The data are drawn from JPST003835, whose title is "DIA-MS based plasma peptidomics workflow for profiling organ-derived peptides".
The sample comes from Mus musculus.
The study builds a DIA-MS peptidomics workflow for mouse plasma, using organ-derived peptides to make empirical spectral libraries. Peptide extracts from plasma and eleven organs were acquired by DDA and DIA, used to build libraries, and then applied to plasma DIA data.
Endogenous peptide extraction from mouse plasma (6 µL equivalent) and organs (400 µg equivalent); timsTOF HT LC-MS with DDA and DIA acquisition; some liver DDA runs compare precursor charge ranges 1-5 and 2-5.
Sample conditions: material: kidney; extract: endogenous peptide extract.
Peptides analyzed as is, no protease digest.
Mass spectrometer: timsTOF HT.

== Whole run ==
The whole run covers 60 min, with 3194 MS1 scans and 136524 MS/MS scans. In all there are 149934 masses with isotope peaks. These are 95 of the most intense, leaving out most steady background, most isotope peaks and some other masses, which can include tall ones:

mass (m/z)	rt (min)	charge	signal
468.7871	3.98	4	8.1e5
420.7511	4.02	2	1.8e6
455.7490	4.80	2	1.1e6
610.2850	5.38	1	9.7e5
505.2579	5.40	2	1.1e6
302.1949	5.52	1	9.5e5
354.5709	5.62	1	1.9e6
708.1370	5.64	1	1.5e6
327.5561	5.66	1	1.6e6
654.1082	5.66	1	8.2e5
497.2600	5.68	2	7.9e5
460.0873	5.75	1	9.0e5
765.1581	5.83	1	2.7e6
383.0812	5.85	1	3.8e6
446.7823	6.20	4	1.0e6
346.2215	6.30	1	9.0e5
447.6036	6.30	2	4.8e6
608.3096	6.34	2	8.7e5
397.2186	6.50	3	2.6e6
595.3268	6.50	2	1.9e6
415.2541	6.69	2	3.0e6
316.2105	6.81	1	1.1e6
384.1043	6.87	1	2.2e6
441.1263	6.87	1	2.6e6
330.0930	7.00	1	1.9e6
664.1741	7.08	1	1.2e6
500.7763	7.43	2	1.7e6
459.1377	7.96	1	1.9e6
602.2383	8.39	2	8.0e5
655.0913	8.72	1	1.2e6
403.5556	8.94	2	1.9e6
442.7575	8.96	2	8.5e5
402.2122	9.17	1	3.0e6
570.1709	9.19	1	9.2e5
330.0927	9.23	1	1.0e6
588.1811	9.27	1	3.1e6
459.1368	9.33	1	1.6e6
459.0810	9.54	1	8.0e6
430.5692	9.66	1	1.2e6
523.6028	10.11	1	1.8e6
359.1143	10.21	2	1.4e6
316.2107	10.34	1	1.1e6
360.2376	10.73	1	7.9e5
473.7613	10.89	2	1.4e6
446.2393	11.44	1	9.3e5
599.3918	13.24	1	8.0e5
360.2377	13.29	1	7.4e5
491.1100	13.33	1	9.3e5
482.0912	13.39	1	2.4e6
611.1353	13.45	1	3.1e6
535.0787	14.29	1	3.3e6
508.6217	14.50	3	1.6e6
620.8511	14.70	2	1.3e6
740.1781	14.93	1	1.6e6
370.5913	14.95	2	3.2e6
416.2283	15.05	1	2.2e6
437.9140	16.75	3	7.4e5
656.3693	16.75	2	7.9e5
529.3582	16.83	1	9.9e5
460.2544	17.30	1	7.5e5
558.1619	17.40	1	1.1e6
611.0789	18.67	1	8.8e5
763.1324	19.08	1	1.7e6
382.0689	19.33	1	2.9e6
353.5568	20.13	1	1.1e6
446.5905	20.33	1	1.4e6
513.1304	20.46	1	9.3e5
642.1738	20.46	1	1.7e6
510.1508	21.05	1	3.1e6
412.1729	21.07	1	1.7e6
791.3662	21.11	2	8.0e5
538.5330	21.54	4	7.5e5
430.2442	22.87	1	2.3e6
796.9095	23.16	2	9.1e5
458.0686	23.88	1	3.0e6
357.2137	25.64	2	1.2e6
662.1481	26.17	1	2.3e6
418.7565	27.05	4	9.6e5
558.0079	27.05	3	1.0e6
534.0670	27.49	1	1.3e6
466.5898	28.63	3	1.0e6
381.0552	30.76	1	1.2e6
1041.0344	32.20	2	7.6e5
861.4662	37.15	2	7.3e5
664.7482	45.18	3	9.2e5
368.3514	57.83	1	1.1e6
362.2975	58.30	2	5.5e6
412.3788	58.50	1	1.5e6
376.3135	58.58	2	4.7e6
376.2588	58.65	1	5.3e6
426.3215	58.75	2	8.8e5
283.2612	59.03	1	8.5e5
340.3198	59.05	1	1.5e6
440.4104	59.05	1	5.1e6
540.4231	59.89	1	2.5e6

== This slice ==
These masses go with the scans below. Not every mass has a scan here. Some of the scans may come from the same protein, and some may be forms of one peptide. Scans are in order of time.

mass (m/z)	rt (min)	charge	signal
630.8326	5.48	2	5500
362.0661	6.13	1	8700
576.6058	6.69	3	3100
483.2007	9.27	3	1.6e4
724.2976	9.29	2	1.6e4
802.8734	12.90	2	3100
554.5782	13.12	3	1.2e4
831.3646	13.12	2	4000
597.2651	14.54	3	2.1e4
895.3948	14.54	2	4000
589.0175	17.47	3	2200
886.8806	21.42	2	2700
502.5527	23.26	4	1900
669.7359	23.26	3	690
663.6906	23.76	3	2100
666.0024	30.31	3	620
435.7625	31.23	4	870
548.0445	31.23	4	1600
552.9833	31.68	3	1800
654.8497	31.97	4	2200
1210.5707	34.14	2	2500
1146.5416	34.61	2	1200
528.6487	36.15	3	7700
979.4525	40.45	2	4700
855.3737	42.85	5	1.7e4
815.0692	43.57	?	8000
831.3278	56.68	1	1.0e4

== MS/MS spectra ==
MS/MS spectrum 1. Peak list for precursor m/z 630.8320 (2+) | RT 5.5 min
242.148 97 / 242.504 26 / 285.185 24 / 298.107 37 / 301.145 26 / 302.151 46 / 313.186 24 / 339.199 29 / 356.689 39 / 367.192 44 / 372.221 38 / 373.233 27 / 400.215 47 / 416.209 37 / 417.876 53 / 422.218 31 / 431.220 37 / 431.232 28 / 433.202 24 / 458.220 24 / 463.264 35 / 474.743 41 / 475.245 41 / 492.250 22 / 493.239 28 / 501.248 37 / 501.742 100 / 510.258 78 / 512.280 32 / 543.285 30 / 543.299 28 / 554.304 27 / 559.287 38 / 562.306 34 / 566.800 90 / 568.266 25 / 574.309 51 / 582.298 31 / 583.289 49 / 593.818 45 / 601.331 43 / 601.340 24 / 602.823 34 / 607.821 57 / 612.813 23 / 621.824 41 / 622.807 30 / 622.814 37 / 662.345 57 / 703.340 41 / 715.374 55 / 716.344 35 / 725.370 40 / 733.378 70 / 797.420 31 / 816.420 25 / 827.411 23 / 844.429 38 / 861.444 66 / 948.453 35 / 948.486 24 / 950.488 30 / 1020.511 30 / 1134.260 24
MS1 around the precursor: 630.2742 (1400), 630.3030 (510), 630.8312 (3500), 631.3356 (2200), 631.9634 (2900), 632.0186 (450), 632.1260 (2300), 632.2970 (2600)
Ions assigned: 433.202: y4; 662.345: y6 +TK; 733.378: y7 +A; 367.192: y7++; 861.444: y8 +Q; 431.220: y8++; 948.486: y9 +S; 474.743: y9++; 510.258: y10++ +A; 566.800: y11++ +L; 242.148: b3 +GAL; 313.186: b4 +A; 400.215: b5 +S; 301.145: y3-NH3; 543.285: y5-H2O; 715.374: y7-H2O; 716.344: y7-NH3; 844.429: y8-NH3; 422.218: y8-H2O++; 501.248: y10-H2O++; 501.742: y10-NH3++; 593.818: y12-NH3++; 582.298: b7-NH3; 492.250: b11-NH3++; 372.221: a5; 621.824: prec-H2O++; 416.209: int. ATKD; 475.245: y9++ iso1
Best candidate: GALASQATKDGKN [probable]
From: 26S proteasome non-ATPase regulatory subunit 4 (Psmd4, O35226)

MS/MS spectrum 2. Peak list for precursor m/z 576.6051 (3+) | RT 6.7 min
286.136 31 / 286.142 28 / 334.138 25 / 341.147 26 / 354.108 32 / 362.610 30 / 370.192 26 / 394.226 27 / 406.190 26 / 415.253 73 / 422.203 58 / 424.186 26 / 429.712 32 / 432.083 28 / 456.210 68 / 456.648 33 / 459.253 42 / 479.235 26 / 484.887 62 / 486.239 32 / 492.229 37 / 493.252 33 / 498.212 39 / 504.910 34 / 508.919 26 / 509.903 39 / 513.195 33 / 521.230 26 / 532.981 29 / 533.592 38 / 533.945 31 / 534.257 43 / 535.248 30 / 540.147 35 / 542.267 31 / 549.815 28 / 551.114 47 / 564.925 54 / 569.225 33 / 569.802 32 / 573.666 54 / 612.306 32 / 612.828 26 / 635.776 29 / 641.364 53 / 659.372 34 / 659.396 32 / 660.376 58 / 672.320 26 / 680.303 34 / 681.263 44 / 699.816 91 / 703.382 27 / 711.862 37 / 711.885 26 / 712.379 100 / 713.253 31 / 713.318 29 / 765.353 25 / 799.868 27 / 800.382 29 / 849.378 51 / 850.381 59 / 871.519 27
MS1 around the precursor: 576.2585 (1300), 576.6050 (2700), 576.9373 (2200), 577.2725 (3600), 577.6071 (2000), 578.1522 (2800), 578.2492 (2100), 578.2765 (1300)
Ions assigned: none made
Best candidate: no peptide assigned

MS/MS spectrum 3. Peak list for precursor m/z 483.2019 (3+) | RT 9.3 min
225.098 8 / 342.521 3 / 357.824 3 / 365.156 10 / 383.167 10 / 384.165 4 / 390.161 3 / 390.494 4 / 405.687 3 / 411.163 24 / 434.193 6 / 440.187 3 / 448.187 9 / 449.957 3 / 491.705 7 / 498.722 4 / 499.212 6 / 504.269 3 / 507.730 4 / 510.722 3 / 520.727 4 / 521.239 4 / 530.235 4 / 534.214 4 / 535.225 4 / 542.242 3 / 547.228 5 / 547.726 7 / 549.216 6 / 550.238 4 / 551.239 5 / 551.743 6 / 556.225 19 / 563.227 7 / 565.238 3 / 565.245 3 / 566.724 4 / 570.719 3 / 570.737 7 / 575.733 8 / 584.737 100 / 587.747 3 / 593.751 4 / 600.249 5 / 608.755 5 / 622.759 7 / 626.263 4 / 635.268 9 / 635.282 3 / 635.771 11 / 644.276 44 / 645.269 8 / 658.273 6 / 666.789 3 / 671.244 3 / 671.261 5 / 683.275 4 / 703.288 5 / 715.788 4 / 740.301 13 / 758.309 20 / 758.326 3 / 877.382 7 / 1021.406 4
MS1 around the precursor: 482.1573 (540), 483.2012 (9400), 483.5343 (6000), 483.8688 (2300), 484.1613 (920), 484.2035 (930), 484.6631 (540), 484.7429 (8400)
Ions assigned: 587.747: y10++; 411.163: b4; 758.309: b7 +PSY; 448.187: b8++ +H; 556.225: b10++ +TD; 584.737: b11++ +G; 658.273: b12++ +F; 622.759: y11-NH3++; 740.301: b7-H2O; 547.228: b10-H2O++; 575.733: b11-H2O++; 383.167: a4; 225.098: int. SH; 547.726: b10-H2O++ iso1
Best candidate: ADSHPSYHTDGFN [secure]
From: DnaJ homolog subfamily C member 5 (Dnajc5, P60904)

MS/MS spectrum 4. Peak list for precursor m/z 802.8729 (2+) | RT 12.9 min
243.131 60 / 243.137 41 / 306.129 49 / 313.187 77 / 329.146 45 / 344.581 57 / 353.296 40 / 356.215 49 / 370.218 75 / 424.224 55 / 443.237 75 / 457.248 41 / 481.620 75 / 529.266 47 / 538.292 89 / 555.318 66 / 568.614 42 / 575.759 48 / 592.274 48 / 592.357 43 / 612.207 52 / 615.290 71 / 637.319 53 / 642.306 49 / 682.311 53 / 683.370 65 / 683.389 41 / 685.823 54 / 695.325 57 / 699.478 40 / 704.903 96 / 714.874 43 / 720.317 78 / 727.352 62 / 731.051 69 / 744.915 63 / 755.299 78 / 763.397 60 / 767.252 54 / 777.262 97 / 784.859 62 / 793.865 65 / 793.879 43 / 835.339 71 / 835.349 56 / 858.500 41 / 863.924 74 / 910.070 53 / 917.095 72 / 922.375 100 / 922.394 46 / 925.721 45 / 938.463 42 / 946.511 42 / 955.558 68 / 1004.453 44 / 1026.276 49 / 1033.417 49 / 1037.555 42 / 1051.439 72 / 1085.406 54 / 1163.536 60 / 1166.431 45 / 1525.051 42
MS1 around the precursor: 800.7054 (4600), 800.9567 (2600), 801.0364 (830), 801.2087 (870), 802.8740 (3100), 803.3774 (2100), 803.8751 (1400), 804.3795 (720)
Ions assigned: 306.129: y3 +ATD; 720.317: y6 +ERE; 835.339: y7 +D; 922.375: y8 +S; 1163.536: y10 +LQ; 243.131: b2 +LE; 555.318: b5 +AQL; 683.370: b6 +Q; 685.823: b12++; 1033.417: y9-NH3; 424.224: b4-H2O; 538.292: b5-NH3; 727.352: b13-H2O++; 793.865: prec-H2O++; 313.187: int. AQL; 329.146: int. EAQ
Best candidate: LEAQLQSDEREATD [secure]
From: DnaJ homolog subfamily C member 5 (Dnajc5, P60904)

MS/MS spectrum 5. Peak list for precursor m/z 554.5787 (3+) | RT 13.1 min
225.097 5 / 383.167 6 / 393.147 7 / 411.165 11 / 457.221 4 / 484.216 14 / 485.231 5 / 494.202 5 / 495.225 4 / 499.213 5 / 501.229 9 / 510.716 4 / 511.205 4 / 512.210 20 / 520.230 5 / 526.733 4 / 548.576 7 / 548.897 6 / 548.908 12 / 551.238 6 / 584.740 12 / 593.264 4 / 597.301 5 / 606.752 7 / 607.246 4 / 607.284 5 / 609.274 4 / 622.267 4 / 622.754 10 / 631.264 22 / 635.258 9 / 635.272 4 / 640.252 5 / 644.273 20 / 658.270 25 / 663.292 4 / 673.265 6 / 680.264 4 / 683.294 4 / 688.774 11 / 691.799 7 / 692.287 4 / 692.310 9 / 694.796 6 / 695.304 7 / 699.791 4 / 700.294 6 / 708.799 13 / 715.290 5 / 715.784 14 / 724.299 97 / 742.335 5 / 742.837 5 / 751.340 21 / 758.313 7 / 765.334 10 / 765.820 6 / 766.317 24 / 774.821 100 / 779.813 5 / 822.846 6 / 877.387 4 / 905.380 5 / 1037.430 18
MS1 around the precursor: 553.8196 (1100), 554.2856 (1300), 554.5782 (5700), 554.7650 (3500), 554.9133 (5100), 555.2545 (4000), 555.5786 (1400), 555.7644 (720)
Against scan 3, this peptide measures about 214.13 Da heavier. Moved by the same mass, divided by the ion's charge: that scan's b10++ to 663.292 (b12++ here), b11++ to 691.799 (b13++ here), b12++ to 765.334 (b14++ here).
Ions assigned: 1037.430: y9; 631.264: y11++ +SH; 688.774: y12++ +D; 724.299: y13++ +A; 774.821: y14++ +T; 663.292: b12++; 691.799: b13++ +G; 765.334: b14++ +F; 673.265: y6-NH3; 622.267: y11-H2O++; 622.754: y11-NH3++; 680.264: y12-NH3++; 715.290: y13-H2O++; 715.784: y13-NH3++; 765.820: y14-H2O++; 607.284: b6-H2O; 548.576: prec-H2O+++; 548.897: prec-NH3+++; 225.097: int. SH; 548.908: prec-H2O+++ iso1
Best candidate: LTADSHPSYHTDGFN [secure]
From: DnaJ homolog subfamily C member 5 (Dnajc5, P60904)

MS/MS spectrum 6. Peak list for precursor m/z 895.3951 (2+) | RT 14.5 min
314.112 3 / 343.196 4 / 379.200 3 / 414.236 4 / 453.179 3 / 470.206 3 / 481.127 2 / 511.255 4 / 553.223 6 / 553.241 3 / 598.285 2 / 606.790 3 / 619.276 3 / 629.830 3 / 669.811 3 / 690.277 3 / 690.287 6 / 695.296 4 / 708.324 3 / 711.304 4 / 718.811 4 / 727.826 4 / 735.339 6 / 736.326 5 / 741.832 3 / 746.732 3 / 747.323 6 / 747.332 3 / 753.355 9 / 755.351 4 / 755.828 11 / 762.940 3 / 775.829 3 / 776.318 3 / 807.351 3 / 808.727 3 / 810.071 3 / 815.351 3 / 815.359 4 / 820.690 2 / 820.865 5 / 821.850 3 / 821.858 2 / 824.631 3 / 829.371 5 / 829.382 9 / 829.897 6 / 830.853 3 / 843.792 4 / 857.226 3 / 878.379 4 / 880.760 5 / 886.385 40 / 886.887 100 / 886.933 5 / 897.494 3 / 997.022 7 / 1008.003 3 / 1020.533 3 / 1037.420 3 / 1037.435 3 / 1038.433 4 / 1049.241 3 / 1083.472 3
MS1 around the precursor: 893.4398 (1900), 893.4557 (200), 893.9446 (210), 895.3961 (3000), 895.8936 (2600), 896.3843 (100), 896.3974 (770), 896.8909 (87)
Compared with scan 5, the neutral mass is about 128.06 Da heavier. Shared peaks include scan 5's y9. Moved by the same mass, divided by the ion's charge: that scan's b13++ to 755.828 (b14++ here), b14++ to 829.371 (b15++ here).
Ions assigned: 553.223: y5; 690.287: y6 +H; 1037.435: y9 +PSY; 343.196: b3 +QLT; 414.236: b4 +A; 753.355: b7 +DSH; 619.276: b11++; 669.811: b12++ +T; 755.828: b14++ +DG; 829.371: b15++ +F; 511.255: b5-H2O; 598.285: b6-H2O; 735.339: b7-H2O; 736.326: b7-NH3; 1083.472: b10-NH3; 718.811: b13-NH3++; 747.323: b14-NH3++; 820.865: b15-NH3++; 886.385: prec-H2O++; 886.887: prec-NH3++; 1038.433: y9 iso1
Best candidate: QLTADSHPSYHTDGFN [secure]
From: DnaJ homolog subfamily C member 5 (Dnajc5, P60904)

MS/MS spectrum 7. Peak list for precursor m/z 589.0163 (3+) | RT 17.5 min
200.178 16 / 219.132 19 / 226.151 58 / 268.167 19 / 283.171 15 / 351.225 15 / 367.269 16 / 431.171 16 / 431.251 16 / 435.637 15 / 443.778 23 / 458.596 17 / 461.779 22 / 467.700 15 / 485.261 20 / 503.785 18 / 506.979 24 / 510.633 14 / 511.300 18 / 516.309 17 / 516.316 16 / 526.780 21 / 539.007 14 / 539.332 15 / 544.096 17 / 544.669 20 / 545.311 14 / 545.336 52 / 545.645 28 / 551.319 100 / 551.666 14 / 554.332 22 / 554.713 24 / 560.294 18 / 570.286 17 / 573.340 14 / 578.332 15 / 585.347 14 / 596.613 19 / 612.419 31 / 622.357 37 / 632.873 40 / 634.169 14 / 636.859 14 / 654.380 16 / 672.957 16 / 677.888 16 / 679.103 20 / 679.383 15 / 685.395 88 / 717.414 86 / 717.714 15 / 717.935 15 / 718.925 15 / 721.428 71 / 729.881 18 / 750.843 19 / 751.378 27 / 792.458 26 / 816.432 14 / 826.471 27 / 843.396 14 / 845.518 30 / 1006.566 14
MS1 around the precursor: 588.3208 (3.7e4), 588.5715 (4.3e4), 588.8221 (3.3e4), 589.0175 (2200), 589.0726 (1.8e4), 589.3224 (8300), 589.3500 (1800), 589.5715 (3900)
Ions assigned: 219.132: y2 +LS; 845.518: y7; 636.859: y11++; 685.395: y12++ +P; 826.471: y15++ +GPK; 551.319: y15+++; 268.167: b3 +LGP; 622.357: b6 +KPE; 721.428: b7 +V; 792.458: b8 +A; 717.414: b13++
Best candidate: LGPKPEVAQQTRKILS [secure]
From: Coatomer subunit alpha (Copa, Q8CIE6)

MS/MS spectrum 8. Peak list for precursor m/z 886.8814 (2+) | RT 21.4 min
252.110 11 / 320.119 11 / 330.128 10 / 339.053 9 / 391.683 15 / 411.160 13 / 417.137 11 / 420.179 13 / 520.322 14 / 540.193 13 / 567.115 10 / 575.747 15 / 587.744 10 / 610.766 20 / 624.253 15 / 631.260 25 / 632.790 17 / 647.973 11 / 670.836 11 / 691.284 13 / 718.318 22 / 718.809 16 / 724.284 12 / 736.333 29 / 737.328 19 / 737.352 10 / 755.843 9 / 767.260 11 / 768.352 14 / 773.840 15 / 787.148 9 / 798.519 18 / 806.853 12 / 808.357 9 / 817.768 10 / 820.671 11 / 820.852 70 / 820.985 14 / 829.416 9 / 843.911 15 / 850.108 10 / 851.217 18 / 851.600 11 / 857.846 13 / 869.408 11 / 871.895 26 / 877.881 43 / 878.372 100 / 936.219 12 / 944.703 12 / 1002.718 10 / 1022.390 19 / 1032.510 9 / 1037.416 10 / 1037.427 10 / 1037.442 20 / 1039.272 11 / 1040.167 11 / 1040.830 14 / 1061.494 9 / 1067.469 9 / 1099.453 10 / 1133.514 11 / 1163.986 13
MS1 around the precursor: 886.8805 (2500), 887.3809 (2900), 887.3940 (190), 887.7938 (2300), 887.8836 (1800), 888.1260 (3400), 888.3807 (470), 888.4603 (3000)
Against scan 6, this peptide measures about 17.03 Da lighter. The peaks in common include that scan's y9. Shifted by that mass, divided by the ion's charge: scan 6's b7 to 736.333, b11++ to 610.766, b15++ to 820.852.
Ions assigned: 1037.427: y9; 587.744: y10++ +H; 631.260: y11++ +S; 724.284: y13++ +AD; 736.333: b7; 610.766: b11++; 718.809: b13++ +TD; 820.852: b15++ +GF; 320.119: y3-NH3; 718.318: b7-H2O; 877.881: prec-H2O++; 878.372: prec-NH3++; 411.160: int. ADSH
Best candidate: [Gln->pyro-Glu]-QLTADSHPSYHTDGFN [probable]
From: DnaJ homolog subfamily C member 5 (Dnajc5, P60904)

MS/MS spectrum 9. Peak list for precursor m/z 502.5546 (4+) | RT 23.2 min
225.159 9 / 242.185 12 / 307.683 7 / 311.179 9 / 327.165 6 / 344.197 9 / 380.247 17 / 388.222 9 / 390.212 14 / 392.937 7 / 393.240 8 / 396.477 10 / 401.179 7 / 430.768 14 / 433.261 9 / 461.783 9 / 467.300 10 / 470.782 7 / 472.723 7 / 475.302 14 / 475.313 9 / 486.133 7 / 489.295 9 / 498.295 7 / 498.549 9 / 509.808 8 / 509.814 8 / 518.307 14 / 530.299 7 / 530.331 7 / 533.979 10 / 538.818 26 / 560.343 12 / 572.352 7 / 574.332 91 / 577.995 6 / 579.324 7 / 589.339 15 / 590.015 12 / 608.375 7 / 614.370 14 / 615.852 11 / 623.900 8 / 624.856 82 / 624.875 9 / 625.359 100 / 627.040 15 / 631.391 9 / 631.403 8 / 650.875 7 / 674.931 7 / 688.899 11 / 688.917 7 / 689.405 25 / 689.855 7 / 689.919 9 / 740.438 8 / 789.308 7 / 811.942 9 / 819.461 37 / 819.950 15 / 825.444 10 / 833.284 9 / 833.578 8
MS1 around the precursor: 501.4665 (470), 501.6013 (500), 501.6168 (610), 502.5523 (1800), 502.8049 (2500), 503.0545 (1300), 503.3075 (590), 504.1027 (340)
Ions assigned: 530.331: y4; 538.818: y9++; 574.332: y10++ +A; 624.856: y11++ +T; 688.899: y12++ +K; 819.461: y14++ +NF; 589.339: y15+++ +K; 627.040: y16+++ +L; 242.185: b2 +KL; 631.391: b5 +KNF; 380.247: b6++ +K; 430.768: b7++ +T; 740.438: y6-NH3; 530.299: y9-NH3++; 615.852: y11-H2O++; 225.159: b2-NH3; 467.300: b4-NH3; 614.370: b5-NH3; 307.683: b5-NH3++; 498.295: prec-NH3++++; 390.212: int. KNF; 518.307: int. KNFK; 498.549: prec-NH3++++ iso1; 625.359: y11++ iso1
Best candidate: KLKNFKTAATFARRLLE [secure]
From: Coatomer subunit alpha (Copa, Q8CIE6)

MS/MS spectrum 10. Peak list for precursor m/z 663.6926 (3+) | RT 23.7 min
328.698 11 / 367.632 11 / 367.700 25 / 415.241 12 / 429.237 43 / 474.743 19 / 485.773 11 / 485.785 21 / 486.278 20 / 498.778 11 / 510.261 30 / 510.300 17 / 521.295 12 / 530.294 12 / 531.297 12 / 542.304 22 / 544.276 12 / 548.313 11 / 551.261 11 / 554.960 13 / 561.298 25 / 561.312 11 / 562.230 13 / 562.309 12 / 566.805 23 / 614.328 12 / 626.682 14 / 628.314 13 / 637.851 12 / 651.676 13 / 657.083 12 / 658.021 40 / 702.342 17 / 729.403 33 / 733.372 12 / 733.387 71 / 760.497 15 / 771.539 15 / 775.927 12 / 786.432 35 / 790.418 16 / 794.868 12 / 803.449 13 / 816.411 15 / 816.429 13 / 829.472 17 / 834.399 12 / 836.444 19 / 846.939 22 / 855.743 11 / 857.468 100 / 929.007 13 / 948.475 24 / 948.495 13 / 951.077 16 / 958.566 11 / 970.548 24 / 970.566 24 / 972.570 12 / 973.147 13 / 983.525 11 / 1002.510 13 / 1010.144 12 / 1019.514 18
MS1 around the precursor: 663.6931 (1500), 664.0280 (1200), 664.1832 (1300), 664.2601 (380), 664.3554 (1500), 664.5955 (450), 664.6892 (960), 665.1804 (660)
Against scan 1, this peptide measures about 728.41 Da heavier. Shared peaks include that scan's y7, y9, y9++, y10++ and y11++. Shifted by that mass: that scan's b3 to 970.548 (b10 here).
Ions assigned: 561.298: y5; 733.387: y7 +AT; 948.475: y9 +SQ; 474.743: y9++; 1019.514: y10 +A; 510.261: y10++; 566.805: y11++ +L; 729.403: b7; 786.432: b8 +G; 857.468: b9 +A; 429.237: b9++; 970.548: b10 +L; 485.785: b10++; 521.295: b11++ +A; 836.444: b17++; 929.007: b19++ +GK; 544.276: y5-NH3; 829.472: a9; 658.021: prec-NH3+++
Best candidate: AAIRSVMGALASQATKDGKN [probable]
From: 26S proteasome non-ATPase regulatory subunit 4 (Psmd4, O35226)

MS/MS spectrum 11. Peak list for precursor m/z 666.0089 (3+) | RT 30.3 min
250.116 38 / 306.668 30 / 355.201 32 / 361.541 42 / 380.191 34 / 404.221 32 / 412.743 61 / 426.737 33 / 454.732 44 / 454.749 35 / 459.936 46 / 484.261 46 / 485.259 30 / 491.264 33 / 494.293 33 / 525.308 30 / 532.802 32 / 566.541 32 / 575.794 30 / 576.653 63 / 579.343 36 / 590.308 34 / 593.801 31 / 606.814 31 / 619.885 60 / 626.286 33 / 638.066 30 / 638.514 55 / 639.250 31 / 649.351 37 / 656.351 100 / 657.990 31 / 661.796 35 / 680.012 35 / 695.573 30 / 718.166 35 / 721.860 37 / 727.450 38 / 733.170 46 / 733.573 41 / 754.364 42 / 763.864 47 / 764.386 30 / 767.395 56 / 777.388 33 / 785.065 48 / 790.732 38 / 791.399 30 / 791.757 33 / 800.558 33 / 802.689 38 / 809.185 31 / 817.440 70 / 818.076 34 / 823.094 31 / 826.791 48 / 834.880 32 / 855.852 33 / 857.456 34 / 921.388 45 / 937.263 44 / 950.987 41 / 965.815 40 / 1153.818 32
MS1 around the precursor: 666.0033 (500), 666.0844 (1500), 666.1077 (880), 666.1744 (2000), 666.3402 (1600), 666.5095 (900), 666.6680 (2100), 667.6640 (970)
Ions assigned: none made
Best candidate: no confident match

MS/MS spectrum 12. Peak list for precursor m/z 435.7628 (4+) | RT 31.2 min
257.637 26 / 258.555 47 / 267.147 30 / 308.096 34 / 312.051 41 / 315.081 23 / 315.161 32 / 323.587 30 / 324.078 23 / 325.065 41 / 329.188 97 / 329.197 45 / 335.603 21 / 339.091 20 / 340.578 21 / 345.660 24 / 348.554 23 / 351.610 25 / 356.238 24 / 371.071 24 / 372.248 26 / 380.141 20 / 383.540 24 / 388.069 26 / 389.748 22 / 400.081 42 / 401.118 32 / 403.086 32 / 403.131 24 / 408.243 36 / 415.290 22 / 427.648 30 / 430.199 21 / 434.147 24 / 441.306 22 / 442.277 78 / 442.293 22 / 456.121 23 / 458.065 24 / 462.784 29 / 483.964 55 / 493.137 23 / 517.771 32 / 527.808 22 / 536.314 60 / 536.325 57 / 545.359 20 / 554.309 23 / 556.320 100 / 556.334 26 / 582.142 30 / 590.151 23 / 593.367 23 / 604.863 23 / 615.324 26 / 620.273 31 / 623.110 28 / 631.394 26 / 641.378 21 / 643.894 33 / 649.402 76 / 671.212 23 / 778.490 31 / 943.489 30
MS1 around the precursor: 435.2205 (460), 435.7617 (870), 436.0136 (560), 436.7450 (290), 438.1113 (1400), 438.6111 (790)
Ions assigned: 536.314: y4; 649.402: y5 +L; 462.784: y7++ +FK; 536.325: y8++ +F; 329.197: b3 +RTA; 442.277: b4 +L; 556.320: b5 +N; 527.808: y8-NH3++; 641.378: y10-NH3++
Best candidate: RTALNLFFKLKNFK [secure]
From: Coatomer subunit alpha (Copa, Q8CIE6)

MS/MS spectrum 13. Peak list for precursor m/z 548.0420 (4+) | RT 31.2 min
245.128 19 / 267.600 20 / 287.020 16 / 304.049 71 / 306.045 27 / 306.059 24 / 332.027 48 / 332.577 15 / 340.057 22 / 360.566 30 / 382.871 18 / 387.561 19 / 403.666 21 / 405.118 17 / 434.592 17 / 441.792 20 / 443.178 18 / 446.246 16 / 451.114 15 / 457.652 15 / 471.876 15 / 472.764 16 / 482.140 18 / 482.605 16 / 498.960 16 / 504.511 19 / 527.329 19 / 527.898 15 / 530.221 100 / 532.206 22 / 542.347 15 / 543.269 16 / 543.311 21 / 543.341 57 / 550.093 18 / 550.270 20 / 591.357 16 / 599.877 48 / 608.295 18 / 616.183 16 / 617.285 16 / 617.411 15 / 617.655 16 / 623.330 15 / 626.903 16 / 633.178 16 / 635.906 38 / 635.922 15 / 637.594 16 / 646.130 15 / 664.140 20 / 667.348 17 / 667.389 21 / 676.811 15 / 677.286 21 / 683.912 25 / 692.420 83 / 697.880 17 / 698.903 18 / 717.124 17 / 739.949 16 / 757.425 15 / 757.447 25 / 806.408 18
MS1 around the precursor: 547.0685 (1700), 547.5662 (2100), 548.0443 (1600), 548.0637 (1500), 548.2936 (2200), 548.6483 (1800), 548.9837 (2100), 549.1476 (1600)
Ions assigned: 543.341: y9++; 599.877: y10++ +L; 692.420: y12++ +NA; 530.221: b5; 677.286: b6 +F; 591.357: y10-NH3++; 683.912: y12-NH3++
Best candidate: ASQQDFENALNQVKLLKKD [probable]
From: Enoyl-CoA delta isomerase 2 (Eci2, Q9WUR2)

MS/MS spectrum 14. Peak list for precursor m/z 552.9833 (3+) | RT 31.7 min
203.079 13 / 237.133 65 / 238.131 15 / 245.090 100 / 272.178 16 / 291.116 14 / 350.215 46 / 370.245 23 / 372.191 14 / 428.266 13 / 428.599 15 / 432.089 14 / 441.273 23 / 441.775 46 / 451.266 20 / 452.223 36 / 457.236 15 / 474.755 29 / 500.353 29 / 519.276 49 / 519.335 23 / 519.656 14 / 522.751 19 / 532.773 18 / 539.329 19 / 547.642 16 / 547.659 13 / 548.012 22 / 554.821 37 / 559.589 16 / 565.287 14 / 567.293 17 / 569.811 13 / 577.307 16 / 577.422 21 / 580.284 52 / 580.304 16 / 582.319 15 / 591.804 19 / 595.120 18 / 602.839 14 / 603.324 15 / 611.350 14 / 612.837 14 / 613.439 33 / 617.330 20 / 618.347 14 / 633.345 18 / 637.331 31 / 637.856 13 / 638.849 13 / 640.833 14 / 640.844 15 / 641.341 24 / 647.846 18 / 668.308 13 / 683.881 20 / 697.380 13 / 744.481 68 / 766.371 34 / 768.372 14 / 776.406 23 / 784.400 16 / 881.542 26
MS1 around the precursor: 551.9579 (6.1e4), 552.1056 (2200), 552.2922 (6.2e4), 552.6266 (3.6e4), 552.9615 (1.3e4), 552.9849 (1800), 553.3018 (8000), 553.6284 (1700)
Ions assigned: 500.353: y4; 613.439: y5 +I; 744.481: y6 +M; 881.542: y7 +H; 441.273: y7++; 539.329: y9++ +PV; 452.223: b4; 580.284: b5 +Q; 776.406: b7 +PV; 457.236: b8++ +H; 522.751: b9++ +M; 370.245: y3-NH3
Best candidate: HSNLQPVHMILVLR [probable]
From: Coatomer subunit alpha (Copa, Q8CIE6)

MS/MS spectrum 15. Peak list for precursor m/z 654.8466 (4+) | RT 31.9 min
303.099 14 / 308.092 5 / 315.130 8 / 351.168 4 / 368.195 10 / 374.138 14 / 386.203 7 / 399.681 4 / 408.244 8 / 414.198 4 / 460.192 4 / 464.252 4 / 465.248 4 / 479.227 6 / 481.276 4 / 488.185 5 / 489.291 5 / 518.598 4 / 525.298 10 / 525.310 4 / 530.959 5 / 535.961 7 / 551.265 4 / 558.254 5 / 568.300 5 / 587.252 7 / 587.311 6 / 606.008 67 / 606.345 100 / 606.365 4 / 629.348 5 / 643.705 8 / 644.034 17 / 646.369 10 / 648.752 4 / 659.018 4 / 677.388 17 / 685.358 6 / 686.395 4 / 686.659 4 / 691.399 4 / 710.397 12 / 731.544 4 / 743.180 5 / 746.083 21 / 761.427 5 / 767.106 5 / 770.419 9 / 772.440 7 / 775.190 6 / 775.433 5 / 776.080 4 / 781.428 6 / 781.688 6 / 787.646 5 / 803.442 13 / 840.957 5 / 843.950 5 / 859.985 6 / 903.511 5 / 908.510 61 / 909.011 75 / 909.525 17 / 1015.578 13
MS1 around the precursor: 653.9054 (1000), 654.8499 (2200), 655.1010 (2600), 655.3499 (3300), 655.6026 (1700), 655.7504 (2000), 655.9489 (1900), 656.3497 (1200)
Ions assigned: 408.244: y8++; 525.298: y10++ +PH; 646.369: y12++ +NK; 710.397: y13++ +Q; 803.442: y14++ +W; 535.961: y14+++; 859.985: y15++ +I; 908.510: y16++ +P; 606.008: y16+++; 643.705: y17+++ +I; 1015.578: y18++ +T; 677.388: y18+++; 303.099: b2 +[Acetyl]-ME; 374.138: b3 +A; 488.185: b4 +N; 587.252: b5 +V; 315.130: int. EAN; 386.203: int. ANVT; 414.198: int. EANV; 606.345: y16+++ iso1; 644.034: y17+++ iso1; 909.011: y16++ iso1
Best candidate: [Acetyl]-MEANVTIPIWQNKPHGAARSVVR [probable]
From: Mitochondrial fission regulator 1-like (Mtfr1l, Q9CWE0)

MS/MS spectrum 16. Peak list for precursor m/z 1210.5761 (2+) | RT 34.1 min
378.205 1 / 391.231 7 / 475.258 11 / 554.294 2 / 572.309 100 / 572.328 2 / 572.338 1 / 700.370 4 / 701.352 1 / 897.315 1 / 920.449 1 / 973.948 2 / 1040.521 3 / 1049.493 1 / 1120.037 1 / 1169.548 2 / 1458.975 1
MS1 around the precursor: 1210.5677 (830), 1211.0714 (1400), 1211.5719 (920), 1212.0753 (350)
Ions assigned: 378.205: y3 +PVY; 475.258: y4 +P; 572.309: y5 +P; 700.370: y6 +Q; 920.449: y8 +GY; 1049.493: y9 +E; 1040.521: b9; 1169.548: b10 +E
Best candidate: QQPPFTQNVETTEGYQPPPVY [probable]
From: Synaptogyrin-2 (Syngr2, O55101)

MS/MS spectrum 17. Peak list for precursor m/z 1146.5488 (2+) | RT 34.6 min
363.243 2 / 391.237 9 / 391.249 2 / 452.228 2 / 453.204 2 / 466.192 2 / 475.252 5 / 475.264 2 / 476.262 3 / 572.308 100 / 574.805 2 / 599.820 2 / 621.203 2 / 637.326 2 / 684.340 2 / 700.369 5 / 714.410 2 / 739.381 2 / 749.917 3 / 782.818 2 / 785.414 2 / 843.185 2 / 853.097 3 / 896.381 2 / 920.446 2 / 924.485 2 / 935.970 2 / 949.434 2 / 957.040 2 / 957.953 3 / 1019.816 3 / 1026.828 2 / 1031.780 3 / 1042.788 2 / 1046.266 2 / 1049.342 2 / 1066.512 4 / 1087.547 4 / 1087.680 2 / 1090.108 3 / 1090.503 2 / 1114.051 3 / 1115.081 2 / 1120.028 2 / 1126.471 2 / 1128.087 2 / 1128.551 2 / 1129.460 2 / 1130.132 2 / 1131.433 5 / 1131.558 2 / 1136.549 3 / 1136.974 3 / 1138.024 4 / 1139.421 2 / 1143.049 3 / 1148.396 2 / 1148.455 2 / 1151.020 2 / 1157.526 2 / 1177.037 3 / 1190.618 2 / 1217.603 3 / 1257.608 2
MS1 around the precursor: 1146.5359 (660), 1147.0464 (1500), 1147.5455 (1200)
Relative to scan 16, the neutral mass is about 128.05 Da lighter. The peaks in common include scan 16's y4, y5, y6 and y8.
Ions assigned: 475.252: y4; 572.308: y5 +P; 700.369: y6 +Q; 920.446: y8 +GY; 452.228: b4-H2O; 1138.024: prec-NH3++; 391.237: int. PPPV
Best candidate: QPPFTQNVETTEGYQPPPVY [uncertain]
From: Synaptogyrin-2 (Syngr2, O55101), if the peptide is right

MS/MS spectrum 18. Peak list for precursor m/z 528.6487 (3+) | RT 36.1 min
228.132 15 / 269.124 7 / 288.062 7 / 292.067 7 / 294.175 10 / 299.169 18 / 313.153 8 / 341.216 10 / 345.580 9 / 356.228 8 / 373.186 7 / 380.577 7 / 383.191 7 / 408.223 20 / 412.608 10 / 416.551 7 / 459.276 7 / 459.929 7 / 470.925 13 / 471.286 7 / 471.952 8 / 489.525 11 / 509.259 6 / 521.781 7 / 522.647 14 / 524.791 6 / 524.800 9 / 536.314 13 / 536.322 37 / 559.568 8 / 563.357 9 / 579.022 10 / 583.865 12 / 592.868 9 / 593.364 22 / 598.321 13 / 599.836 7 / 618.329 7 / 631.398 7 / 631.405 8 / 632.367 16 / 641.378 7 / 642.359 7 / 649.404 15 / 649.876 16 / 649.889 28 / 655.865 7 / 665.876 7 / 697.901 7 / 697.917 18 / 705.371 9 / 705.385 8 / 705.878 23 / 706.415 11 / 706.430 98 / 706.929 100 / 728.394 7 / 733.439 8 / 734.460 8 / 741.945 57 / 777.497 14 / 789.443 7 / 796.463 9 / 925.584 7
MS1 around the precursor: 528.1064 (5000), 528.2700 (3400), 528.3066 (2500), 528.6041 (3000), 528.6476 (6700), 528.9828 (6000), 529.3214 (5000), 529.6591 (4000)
Ions assigned: 294.175: y2 +FK; 408.223: y3 +N; 536.322: y4 +K; 649.404: y5 +L; 777.497: y6 +K; 592.868: y9++ +LFF; 649.889: y10++ +N; 706.430: y11++ +L; 471.286: y11+++; 741.945: y12++ +A; 632.367: y5-NH3; 641.378: y10-NH3++; 697.917: y11-NH3++; 733.439: y12-NH3++; 383.191: b4-NH3; 642.359: b6-H2O; 789.443: b7-H2O; 522.647: prec-H2O+++; 228.132: int. LN; 341.216: int. LNL; 356.228: int. LKN; 706.929: y11++ iso1
Best candidate: TALNLFFKLKNFK [secure]
From: Coatomer subunit alpha (Copa, Q8CIE6)

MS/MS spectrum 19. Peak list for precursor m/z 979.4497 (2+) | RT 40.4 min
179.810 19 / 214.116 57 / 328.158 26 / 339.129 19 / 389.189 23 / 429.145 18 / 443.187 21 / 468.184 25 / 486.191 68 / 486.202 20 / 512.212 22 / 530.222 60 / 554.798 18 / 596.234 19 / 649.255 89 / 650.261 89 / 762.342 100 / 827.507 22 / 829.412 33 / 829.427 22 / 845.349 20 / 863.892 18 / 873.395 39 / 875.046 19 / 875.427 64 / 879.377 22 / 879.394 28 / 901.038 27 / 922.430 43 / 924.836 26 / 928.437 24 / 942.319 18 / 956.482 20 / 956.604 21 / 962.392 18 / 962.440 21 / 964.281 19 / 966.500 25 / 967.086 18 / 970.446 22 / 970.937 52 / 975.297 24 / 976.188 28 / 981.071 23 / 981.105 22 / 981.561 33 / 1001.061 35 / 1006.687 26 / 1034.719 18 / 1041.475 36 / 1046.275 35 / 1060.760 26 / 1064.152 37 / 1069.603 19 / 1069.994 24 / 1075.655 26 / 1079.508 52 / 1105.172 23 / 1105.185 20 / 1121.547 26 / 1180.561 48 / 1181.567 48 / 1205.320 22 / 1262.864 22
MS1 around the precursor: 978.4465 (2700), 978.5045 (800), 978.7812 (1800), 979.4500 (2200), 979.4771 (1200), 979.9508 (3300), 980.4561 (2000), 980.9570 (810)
Ions assigned: 486.191: y4; 649.255: y5 +Y; 762.342: y6 +L; 875.427: y7 +L; 1079.508: y9 +GF; 1180.561: y10 +T; 922.430: y16++; 214.116: b2 +NV; 328.158: b3 +N; 443.187: b4 +D; 530.222: b5 +S; 879.377: b8 +TFT; 468.184: y4-H2O; 863.892: y15-H2O++; 512.212: b5-H2O; 970.446: prec-H2O++; 970.937: prec-NH3++; 1181.567: y10 iso1
Best candidate: NVNDSTFTGFLLYHDTN [secure]
From: Adiponectin (Adipoq, Q60994)

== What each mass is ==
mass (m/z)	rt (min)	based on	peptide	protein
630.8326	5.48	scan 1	GALASQATKDGKN	Psmd4
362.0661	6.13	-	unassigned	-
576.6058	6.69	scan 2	unassigned	-
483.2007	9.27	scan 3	ADSHPSYHTDGFN	Dnajc5
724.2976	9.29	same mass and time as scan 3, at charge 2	ADSHPSYHTDGFN	Dnajc5
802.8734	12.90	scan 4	LEAQLQSDEREATD	Dnajc5
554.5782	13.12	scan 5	LTADSHPSYHTDGFN	Dnajc5
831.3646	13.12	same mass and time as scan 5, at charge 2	LTADSHPSYHTDGFN	Dnajc5
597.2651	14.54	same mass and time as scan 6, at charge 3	QLTADSHPSYHTDGFN	Dnajc5
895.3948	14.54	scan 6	QLTADSHPSYHTDGFN	Dnajc5
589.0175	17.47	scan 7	LGPKPEVAQQTRKILS	Copa
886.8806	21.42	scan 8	[Gln->pyro-Glu]-QLTADSHPSYHTDGFN	Dnajc5
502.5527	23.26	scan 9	KLKNFKTAATFARRLLE	Copa
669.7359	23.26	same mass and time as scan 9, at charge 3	KLKNFKTAATFARRLLE	Copa
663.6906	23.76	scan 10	AAIRSVMGALASQATKDGKN	Psmd4
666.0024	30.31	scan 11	unassigned	-
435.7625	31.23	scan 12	RTALNLFFKLKNFK	Copa
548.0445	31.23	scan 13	ASQQDFENALNQVKLLKKD	Eci2
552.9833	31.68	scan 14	HSNLQPVHMILVLR	Copa
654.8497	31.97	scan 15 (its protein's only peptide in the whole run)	[Acetyl]-MEANVTIPIWQNKPHGAARSVVR	Mtfr1l (rests on one peptide)
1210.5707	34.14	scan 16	QQPPFTQNVETTEGYQPPPVY	Syngr2
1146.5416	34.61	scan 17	QPPFTQNVETTEGYQPPPVY (uncertain)	Syngr2, if the peptide is right
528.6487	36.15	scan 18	TALNLFFKLKNFK	Copa
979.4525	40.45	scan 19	NVNDSTFTGFLLYHDTN	Adipoq
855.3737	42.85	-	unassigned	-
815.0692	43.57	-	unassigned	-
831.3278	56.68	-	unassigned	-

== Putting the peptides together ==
- Scans 1 and 10: 2 peptides of 26S proteasome non-ATPase regulatory subunit 4 (Psmd4, O35226). These scans cover residues 349-368 of its 376 residues.
- Scans 3, 4, 5, 6 and 8: 4 peptides of DnaJ homolog subfamily C member 5 (Dnajc5, P60904). These scans cover residues 155-168 and 183-198 of its 198 residues.
- Scans 7, 9, 12, 14 and 18: 5 peptides of Coatomer subunit alpha (Copa, Q8CIE6). These scans cover residues 1093-1146 of its 1224 residues.